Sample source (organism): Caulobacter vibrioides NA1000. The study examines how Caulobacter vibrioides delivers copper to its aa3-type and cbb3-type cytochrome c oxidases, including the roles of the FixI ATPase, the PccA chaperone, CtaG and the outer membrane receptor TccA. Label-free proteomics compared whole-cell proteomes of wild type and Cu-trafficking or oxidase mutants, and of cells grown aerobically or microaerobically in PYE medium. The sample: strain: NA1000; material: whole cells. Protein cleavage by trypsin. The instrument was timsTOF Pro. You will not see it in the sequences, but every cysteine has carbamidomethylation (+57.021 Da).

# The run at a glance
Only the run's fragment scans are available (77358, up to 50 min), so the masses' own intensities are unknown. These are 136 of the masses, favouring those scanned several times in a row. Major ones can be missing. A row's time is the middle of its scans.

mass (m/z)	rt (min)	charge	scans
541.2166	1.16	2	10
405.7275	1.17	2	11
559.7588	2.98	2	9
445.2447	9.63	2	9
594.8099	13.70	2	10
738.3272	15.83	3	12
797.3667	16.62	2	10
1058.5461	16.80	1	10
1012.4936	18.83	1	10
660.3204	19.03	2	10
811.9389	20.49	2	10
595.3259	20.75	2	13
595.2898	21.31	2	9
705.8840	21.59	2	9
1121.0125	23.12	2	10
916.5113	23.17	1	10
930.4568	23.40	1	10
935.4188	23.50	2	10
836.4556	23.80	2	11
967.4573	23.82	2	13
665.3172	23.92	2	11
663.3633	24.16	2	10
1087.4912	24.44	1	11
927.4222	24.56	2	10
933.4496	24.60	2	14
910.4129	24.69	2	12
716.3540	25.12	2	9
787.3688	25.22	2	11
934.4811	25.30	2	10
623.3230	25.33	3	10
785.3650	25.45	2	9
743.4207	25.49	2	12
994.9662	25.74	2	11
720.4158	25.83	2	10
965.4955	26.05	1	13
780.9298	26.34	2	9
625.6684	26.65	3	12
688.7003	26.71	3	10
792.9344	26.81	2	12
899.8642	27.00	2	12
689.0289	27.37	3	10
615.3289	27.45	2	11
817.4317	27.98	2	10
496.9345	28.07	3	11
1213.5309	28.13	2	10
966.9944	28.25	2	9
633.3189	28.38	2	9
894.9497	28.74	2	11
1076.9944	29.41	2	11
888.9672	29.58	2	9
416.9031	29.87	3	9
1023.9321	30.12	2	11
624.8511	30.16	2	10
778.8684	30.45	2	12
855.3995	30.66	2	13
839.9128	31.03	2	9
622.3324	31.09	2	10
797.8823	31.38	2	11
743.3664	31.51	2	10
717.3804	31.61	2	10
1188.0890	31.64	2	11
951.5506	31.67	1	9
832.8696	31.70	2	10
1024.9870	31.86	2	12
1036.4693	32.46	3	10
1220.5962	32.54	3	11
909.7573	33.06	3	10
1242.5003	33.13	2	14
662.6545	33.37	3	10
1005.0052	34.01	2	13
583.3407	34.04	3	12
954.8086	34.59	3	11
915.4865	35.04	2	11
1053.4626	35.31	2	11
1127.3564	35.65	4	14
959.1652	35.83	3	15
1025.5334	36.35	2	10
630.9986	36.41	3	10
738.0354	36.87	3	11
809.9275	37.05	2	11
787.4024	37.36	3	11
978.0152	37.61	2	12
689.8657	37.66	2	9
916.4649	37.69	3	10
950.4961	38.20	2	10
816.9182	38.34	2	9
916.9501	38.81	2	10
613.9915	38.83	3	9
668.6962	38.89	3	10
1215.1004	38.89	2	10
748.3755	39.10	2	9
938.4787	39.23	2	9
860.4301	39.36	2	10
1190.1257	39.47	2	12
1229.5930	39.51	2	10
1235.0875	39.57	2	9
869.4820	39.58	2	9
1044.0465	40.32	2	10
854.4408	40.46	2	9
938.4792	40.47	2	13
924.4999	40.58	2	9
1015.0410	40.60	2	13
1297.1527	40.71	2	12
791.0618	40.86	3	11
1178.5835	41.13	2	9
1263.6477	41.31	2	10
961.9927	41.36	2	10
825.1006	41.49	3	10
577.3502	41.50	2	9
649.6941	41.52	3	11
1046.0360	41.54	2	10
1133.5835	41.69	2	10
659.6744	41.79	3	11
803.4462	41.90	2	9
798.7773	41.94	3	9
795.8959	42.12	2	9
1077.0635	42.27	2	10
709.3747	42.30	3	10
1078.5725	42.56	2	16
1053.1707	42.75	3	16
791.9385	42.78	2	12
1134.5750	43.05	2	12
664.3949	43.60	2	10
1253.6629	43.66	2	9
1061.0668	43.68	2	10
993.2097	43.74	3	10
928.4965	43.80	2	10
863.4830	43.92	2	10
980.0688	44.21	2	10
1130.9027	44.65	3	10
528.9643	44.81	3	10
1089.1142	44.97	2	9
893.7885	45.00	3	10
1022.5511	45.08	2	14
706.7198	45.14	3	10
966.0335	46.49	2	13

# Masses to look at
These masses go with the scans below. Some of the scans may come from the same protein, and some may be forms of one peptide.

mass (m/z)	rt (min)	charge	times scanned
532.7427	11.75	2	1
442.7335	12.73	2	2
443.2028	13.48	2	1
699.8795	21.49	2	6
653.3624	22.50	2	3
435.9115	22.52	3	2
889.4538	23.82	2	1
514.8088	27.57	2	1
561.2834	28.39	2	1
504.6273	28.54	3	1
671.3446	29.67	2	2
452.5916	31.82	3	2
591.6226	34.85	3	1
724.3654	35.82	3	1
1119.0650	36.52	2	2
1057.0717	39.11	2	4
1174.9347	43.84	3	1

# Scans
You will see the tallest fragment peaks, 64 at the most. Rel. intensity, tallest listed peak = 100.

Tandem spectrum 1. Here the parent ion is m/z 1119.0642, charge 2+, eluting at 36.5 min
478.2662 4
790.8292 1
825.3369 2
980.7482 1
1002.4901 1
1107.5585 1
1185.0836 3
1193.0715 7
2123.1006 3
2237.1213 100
Best candidate: DGAHESLDPAIVRPVSDPFSK, 60%
Protein: Phosphogluconate dehydratase (edd, A0A0H3CB86), if the peptide is right
Matched peaks: 2237.12 -> p, 478.27 -> y4, 825.34 -> b8, 1002.49 -> b19²⁺

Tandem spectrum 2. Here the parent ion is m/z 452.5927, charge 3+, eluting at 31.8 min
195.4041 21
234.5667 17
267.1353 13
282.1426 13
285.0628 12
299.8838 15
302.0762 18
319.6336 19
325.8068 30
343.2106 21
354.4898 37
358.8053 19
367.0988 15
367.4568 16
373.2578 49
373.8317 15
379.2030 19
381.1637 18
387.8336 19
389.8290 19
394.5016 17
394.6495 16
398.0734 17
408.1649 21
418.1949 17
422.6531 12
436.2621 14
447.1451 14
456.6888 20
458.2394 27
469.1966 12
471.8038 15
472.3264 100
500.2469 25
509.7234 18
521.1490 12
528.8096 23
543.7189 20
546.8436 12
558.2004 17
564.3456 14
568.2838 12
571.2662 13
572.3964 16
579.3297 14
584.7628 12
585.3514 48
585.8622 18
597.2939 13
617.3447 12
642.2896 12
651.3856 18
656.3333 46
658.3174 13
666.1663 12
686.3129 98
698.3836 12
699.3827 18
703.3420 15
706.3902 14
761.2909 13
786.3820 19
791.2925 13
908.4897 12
Best candidate: GELDRDVVVVVR, 90%
Protein: Phosphogluconate dehydratase (edd, A0A0H3CB86)
Matched peaks: 472.33 -> y4, 686.31 -> b6, 373.26 -> y3, 585.35 -> y10²⁺, 500.25 -> internal LDRD, 528.81 -> y9²⁺, 282.14 -> b3-H2O, 658.32 -> a6

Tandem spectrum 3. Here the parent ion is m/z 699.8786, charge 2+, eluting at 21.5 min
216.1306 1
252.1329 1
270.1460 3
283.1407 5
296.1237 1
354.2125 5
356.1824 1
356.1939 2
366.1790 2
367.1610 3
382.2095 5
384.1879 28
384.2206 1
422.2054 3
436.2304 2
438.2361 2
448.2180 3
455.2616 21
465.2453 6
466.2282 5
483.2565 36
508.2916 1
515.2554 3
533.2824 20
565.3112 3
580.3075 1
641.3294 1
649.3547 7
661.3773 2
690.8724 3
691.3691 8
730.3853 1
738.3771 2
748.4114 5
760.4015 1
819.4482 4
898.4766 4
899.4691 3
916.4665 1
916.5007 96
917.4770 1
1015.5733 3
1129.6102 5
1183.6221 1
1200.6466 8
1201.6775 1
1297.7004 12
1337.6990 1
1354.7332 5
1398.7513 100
Best candidate: TPANVPASKPGFGR, 99%
Protein: Phosphogluconate dehydratase (edd, A0A0H3CB86)
Matched peaks: 1398.75 -> p, 916.50 -> y9, 483.26 -> b5, 384.19 -> b4, 455.26 -> a5, 533.28 -> y5, 1297.70 -> y13, 1200.65 -> y12, 691.37 -> p-NH3²⁺, 649.35 -> y13²⁺, 465.25 -> b5-H2O, 382.21 -> internal PANV, 748.41 -> y7, 1129.61 -> y11, 283.14 -> internal PAN, 466.23 -> b5-NH3, 819.45 -> y8, 270.15 -> b3, 367.16 -> b4-NH3, 1015.57 -> y10, 899.47 -> y9-NH3, 690.87 -> p-H2O²⁺, 565.31 -> y11²⁺, 356.19 -> a4, 661.38 -> y6, 738.38 -> b8, 366.18 -> b4-H2O, 436.23 -> y4, 580.31 -> b6, 1183.62 -> y12-NH3, 508.29 -> y10²⁺, 252.13 -> b3-H2O

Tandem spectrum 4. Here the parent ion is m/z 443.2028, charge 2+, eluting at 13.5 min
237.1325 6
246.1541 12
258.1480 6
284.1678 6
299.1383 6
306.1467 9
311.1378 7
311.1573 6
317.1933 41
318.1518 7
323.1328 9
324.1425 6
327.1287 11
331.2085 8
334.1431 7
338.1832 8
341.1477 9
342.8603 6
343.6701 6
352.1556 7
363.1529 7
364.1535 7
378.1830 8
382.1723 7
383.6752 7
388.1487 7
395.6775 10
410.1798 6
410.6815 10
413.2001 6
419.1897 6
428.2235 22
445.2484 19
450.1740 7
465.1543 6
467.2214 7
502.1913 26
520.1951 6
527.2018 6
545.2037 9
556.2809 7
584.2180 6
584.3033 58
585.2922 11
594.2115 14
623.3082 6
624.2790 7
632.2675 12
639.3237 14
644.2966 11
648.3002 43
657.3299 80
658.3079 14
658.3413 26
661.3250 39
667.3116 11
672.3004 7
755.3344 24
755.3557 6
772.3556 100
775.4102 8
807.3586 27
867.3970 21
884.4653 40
Best candidate: unknown

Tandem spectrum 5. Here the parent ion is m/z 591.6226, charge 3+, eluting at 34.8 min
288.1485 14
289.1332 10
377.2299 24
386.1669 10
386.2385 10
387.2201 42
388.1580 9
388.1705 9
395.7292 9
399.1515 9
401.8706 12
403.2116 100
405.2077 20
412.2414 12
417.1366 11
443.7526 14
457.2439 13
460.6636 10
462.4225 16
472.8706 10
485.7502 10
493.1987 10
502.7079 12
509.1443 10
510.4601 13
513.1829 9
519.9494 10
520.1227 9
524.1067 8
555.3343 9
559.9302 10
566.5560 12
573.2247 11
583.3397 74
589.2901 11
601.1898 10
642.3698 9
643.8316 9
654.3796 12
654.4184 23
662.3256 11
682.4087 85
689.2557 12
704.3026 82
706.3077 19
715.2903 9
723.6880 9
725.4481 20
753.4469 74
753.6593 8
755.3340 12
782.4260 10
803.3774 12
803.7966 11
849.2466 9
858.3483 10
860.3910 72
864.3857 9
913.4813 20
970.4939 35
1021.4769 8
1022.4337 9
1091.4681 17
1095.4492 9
Best candidate: MRVPVVACGVDADPMR, 99%
Protein: Transcriptional regulatory protein FlbD (flbD, P17899)
Matched peaks: 403.21 -> y3, 682.41 -> b6, 704.30 -> y6, 753.45 -> b7, 583.34 -> b5, 860.39 -> y8, 387.22 -> b3, 970.49 -> b9, 377.23 -> b7²⁺, 654.42 -> a6, 725.45 -> a7, 913.48 -> b8, 1091.47 -> y10, 288.15 -> b2, 457.24 -> b8²⁺, 803.38 -> y7, 289.13 -> y2-NH3, 485.75 -> b9²⁺, 399.15 -> internal DADP

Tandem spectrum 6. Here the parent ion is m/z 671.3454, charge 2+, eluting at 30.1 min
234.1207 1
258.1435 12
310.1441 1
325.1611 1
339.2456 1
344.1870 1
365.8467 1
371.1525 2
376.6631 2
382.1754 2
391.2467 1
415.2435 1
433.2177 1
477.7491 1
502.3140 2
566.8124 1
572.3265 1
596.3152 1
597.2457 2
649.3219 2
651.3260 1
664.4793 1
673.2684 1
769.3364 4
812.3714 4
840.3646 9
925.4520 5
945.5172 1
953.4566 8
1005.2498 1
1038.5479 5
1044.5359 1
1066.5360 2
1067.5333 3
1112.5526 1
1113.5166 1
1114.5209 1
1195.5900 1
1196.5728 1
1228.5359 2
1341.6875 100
Best candidate: unknown

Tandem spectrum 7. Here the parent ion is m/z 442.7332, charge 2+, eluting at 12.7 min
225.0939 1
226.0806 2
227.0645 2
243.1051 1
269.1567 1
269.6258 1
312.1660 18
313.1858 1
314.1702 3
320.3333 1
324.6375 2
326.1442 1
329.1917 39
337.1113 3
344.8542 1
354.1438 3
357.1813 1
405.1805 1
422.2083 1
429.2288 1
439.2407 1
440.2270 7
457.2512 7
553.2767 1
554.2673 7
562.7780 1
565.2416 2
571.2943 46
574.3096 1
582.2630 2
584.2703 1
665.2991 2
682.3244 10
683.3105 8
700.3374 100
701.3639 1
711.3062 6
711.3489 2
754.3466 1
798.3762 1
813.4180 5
Best candidate: AIENQPGR, 99%
Protein: Phosphogluconate dehydratase (edd, A0A0H3CB86)
Matched peaks: 700.34 -> y6, 571.29 -> y5, 329.19 -> y3, 312.17 -> y3-NH3, 682.32 -> y6-H2O, 683.31 -> y6-NH3, 440.23 -> y4-NH3, 457.25 -> y4, 554.27 -> y5-NH3, 813.42 -> y7, 314.17 -> b3, 439.24 -> y4-H2O

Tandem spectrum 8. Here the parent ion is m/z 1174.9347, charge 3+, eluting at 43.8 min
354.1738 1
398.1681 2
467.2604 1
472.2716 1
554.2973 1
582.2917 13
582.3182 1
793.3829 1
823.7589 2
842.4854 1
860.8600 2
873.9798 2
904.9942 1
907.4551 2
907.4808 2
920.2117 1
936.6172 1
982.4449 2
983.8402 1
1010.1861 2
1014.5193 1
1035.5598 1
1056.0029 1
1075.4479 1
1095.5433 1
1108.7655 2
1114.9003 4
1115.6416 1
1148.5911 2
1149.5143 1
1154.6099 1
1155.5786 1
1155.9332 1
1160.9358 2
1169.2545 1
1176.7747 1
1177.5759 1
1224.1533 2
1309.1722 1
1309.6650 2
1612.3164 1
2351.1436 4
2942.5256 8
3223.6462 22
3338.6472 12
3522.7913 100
Best candidate: ALDPNAPNIGIVSAYNDM(ox)LSAHQPLEAYPALIK, 60%
Protein: Phosphogluconate dehydratase (edd, A0A0H3CB86), if the peptide is right
Matched peaks: 3522.79 -> p, 3223.65 -> y30, 582.29 -> b6, 3338.65 -> y31, 1309.67 -> y24²⁺ 13C, 398.17 -> internal DPNA, 793.38 -> b8, 1169.25 -> p-NH3³⁺, 1612.32 -> y30²⁺, 1095.54 -> y19²⁺, 1309.17 -> y24²⁺

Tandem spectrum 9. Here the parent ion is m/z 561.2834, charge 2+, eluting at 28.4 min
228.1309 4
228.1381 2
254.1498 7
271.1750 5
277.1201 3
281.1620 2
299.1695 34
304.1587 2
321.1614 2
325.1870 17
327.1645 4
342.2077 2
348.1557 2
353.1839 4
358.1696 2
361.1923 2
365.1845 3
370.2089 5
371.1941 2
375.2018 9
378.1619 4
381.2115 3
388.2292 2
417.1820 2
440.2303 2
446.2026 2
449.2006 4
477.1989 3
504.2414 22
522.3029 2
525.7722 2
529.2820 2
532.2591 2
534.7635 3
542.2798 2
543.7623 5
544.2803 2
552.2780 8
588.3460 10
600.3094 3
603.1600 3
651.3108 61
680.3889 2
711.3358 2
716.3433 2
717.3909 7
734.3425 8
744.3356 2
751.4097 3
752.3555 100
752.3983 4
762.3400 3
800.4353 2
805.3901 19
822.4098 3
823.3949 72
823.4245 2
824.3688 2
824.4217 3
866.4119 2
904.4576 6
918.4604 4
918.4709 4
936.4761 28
Best candidate: unassigned

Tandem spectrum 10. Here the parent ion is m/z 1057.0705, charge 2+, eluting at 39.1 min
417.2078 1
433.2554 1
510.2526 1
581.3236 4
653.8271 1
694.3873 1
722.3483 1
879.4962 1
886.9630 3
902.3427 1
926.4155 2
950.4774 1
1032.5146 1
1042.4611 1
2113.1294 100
Best candidate: AGLVHEDVQTIAGAGLSLYAK, 60%
Protein: Phosphogluconate dehydratase (edd, A0A0H3CB86), if the peptide is right
Matched peaks: 2113.13 -> p, 581.32 -> y5, 886.96 -> y17²⁺, 879.50 -> y9, 1032.51 -> b10-H2O, 722.35 -> b7

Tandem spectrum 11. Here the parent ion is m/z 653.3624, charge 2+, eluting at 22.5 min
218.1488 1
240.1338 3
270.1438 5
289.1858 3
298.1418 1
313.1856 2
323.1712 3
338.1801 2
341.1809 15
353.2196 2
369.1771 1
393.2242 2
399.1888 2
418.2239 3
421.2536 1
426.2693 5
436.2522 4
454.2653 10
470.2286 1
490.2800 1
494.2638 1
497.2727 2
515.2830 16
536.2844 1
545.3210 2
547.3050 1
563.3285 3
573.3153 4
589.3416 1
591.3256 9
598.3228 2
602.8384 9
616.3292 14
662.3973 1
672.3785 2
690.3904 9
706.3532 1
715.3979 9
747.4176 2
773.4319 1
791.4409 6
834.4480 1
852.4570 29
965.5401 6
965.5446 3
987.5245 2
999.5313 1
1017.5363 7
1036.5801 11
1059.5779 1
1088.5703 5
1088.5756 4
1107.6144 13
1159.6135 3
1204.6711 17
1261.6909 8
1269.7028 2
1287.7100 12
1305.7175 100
Best candidate: TPAAIHVTPEAAK, 99%
Protein: Phosphogluconate dehydratase (edd, A0A0H3CB86)
Matched peaks: 1305.72 -> p, 852.46 -> y8, 1204.67 -> y12, 515.28 -> y5, 341.18 -> b4, 616.33 -> y6, 1107.61 -> y11, 1036.58 -> y10, 454.27 -> b5, 715.40 -> y7, 591.33 -> b6, 602.84 -> y12²⁺, 690.39 -> b7, 1017.54 -> b10, 791.44 -> b8, 965.54 -> y9, 270.14 -> b3, 426.27 -> a5, 573.32 -> b6-H2O, 1088.58 -> b11, 436.25 -> b5-H2O, 1159.61 -> b12, 418.22 -> y4, 289.19 -> y3, 563.33 -> a6, 323.17 -> b4-H2O, 240.13 -> internal PAA, 353.22 -> internal PAAI, 598.32 -> y6-H2O, 313.19 -> a4, 338.18 -> internal HVT, 497.27 -> y5-H2O, 393.22 -> internal AAIH, 399.19 -> internal TPEA, 672.38 -> b7-H2O, 369.18 -> internal PEAA, 662.40 -> a7, 218.15 -> y2, 490.28 -> internal PAAIH, 589.34 -> internal PAAIHV, 773.43 -> b8-H2O, 834.45 -> y8-H2O, 421.25 -> internal AIHV, 298.14 -> internal PEA, 999.53 -> b10-H2O

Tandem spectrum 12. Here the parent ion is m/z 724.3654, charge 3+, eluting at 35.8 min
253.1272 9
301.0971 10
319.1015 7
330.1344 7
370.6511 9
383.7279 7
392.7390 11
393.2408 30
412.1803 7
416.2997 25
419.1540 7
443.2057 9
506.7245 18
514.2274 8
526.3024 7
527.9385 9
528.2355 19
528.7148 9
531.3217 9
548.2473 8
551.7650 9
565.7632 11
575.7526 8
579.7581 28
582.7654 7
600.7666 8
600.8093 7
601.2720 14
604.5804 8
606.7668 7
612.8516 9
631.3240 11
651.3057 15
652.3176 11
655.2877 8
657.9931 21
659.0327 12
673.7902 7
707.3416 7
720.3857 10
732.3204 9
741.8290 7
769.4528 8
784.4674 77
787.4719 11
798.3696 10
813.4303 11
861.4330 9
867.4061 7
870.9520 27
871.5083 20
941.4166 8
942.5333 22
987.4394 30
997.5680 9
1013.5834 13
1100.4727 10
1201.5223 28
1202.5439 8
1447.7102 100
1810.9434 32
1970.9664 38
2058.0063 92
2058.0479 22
Best candidate: LSCANWAHAFAASPGVDKLR, 99%
Protein: Phosphogluconate dehydratase (edd, A0A0H3CB86)
Matched peaks: 2058.01 -> y19, 784.47 -> y7, 1970.97 -> y18, 1810.94 -> y17, 579.76 -> b10²⁺, 416.30 -> y3, 942.53 -> y9, 871.51 -> y8, 1013.58 -> y10, 392.74 -> y7²⁺, 813.43 -> y15²⁺, 720.39 -> y14²⁺, 732.32 -> b6, 861.43 -> y16-H2O²⁺, 531.32 -> y4, 443.21 -> internal ANWA, 383.73 -> y7-H2O²⁺, 606.77 -> b11-NH3²⁺

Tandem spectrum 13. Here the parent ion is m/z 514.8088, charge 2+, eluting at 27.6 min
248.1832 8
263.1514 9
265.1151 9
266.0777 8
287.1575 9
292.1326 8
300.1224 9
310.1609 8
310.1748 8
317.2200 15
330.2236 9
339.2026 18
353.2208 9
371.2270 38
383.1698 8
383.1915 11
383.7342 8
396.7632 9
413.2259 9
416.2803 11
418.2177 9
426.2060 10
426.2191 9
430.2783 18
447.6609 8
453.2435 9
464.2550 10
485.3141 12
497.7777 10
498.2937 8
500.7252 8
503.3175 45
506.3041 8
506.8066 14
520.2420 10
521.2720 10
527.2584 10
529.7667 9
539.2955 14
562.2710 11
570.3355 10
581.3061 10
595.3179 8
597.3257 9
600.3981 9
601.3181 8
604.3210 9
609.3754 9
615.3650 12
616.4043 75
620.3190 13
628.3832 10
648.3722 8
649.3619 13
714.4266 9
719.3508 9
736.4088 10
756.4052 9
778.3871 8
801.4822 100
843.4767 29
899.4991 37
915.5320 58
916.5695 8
Best candidate: LNGQLSVAVK, 99%
Protein: Transcriptional regulatory protein FlbD (flbD, P17899)
Matched peaks: 801.48 -> y8, 616.40 -> y6, 915.53 -> y9, 503.32 -> y5, 371.23 -> internal LSVA, 317.22 -> y3, 485.31 -> y5-H2O, 416.28 -> y4, 595.32 -> b6-H2O, 506.30 -> p-NH3²⁺

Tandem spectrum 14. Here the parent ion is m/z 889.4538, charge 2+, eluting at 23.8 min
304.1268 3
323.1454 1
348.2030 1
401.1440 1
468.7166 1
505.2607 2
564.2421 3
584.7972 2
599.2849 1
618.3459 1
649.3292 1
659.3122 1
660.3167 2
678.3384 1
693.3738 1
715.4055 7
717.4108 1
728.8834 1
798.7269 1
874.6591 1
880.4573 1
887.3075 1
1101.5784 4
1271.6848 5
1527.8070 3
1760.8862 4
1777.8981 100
Best candidate: YSAANGIEEKPISAEAK, 99%
Protein: Transcriptional regulatory protein FlbD (flbD, P17899)
Matched peaks: 1777.90 -> p, 715.41 -> y7, 1271.68 -> y12, 1101.58 -> y10, 304.13 -> b3-H2O, 564.24 -> b6, 1527.81 -> y15, 505.26 -> y5, 693.37 -> y13²⁺, 728.88 -> y14²⁺, 659.31 -> b7-H2O, 618.35 -> y6, 880.46 -> p-H2O²⁺

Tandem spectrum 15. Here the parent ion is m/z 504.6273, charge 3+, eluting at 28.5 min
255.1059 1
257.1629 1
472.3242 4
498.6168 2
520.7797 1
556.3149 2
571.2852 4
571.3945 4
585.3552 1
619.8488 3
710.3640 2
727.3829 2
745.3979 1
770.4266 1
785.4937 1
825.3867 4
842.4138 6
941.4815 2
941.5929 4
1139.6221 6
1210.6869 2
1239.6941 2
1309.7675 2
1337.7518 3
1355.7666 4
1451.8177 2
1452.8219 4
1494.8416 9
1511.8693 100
Compared with scan 2, the neutral mass is about 156.10 Da heavier. Shared peaks include scan 2's y4 and y10²⁺. Moved by the same mass: scan 2's b6 to 842.41 (b7 here).
Best candidate: RGELDRDVVVVVR, 99%
Protein: Phosphogluconate dehydratase (edd, A0A0H3CB86)
Matched peaks: 1511.87 -> p, 1139.62 -> b10, 842.41 -> b7, 825.39 -> b7-NH3, 472.32 -> y4, 1355.77 -> y12, 941.59 -> y8, 571.29 -> b5, 571.39 -> y5, 619.85 -> b11²⁺, 1337.75 -> b12, 710.36 -> b6-NH3, 941.48 -> b8, 1309.77 -> a12, 727.38 -> b6, 520.78 -> b9²⁺, 585.36 -> y10²⁺, 785.49 -> y7, 257.16 -> y2-NH3

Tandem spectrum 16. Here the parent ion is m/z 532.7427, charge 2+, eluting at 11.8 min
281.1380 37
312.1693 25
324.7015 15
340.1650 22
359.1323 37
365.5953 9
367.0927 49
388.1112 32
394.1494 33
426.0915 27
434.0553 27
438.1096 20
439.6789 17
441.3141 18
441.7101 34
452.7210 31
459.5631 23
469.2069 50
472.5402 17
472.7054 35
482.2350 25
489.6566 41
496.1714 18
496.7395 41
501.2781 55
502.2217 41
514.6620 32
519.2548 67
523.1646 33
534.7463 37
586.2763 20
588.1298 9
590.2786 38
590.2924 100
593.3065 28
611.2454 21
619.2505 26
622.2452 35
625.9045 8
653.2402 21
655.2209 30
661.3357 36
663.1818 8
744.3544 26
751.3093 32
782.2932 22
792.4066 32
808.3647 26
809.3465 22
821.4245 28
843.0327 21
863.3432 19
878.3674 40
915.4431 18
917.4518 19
Best candidate: GAQM(ox)AADAASR, 90%
Protein: Transcriptional regulatory protein FlbD (flbD, P17899)
Matched peaks: 590.29 -> y6, 519.25 -> y5, 502.22 -> y5-NH3, 661.34 -> y7, 808.36 -> y8, 482.24 -> b6-CH4SO

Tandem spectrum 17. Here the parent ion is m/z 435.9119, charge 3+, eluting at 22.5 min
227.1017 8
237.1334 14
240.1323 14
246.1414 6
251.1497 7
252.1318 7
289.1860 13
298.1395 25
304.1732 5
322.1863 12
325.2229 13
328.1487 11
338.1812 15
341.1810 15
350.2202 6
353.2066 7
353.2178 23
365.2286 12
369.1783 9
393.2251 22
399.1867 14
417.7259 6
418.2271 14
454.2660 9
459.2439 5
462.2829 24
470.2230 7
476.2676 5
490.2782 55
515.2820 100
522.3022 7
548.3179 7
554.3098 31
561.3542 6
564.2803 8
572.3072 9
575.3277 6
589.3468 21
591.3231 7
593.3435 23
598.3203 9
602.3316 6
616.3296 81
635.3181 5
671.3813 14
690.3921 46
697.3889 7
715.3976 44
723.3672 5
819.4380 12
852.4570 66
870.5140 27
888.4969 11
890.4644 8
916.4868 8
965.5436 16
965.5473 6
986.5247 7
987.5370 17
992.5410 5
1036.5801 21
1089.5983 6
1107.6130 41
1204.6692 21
Same neutral mass as scan 11, in a different charge state and at about the same time. Recurring here: that scan's y5, y6, y7, y8, y9, y10, y11 and y12.
Best candidate: TPAAIHVTPEAAK, 99%
Protein: Phosphogluconate dehydratase (edd, A0A0H3CB86)
Matched peaks: 515.28 -> y5, 616.33 -> y6, 852.46 -> y8, 490.28 -> internal PAAIH, 690.39 -> b7, 715.40 -> y7, 1107.61 -> y11, 554.31 -> y11²⁺, 298.14 -> internal PEA, 353.22 -> internal PAAI, 393.23 -> internal AAIH, 1036.58 -> y10, 1204.67 -> y12, 589.35 -> internal PAAIHV, 965.54 -> y9, 341.18 -> b4, 338.18 -> internal HVT, 240.13 -> internal PAA, 418.23 -> y4, 237.13 -> internal HV, 399.19 -> internal TPEA, 289.19 -> y3, 322.19 -> internal AIH, 328.15 -> internal TPE, 888.50 -> b9, 454.27 -> b5, 369.18 -> internal PEAA, 598.32 -> y6-H2O, 227.10 -> internal PE, 697.39 -> y7-H2O, 591.32 -> b6, 252.13 -> b3-H2O, 251.15 -> internal IH, 350.22 -> internal IHV, 1089.60 -> y11-H2O, 417.73 -> y8-H2O²⁺

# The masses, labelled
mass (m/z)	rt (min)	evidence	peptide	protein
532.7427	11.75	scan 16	GAQM(ox)AADAASR	flbD
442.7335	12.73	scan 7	AIENQPGR	edd
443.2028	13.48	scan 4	unknown	-
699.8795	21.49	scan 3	TPANVPASKPGFGR	edd
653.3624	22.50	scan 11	TPAAIHVTPEAAK	edd
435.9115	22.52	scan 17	TPAAIHVTPEAAK	edd
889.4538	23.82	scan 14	YSAANGIEEKPISAEAK	flbD
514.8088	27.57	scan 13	LNGQLSVAVK	flbD
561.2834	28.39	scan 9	unknown	-
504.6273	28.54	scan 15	RGELDRDVVVVVR	edd
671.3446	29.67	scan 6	unknown	-
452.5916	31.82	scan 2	GELDRDVVVVVR	edd
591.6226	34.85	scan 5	MRVPVVACGVDADPMR	flbD
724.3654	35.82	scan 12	LSCANWAHAFAASPGVDKLR	edd
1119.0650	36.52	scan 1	DGAHESLDPAIVRPVSDPFSK (uncertain)	edd, if the peptide is right
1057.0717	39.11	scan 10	AGLVHEDVQTIAGAGLSLYAK (uncertain)	edd, if the peptide is right
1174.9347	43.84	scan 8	ALDPNAPNIGIVSAYNDM(ox)LSAHQPLEAYPALIK (uncertain)	edd, if the peptide is right

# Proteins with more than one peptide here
- Scans 2, 3, 7, 11, 12, 15 and 17: 6 peptides of Phosphogluconate dehydratase (edd, A0A0H3CB86). These scans cover residues 32-39, 42-61, 465-477, 521-533 and 568-581 of its 602 residues. Scans 1, 8 and 10 may belong here too.
- Scans 5, 13, 14 and 16: 4 peptides of Transcriptional regulatory protein FlbD (flbD, P17899). These scans cover residues 9-18, 69-84, 309-325 and 380-390 of its 455 residues.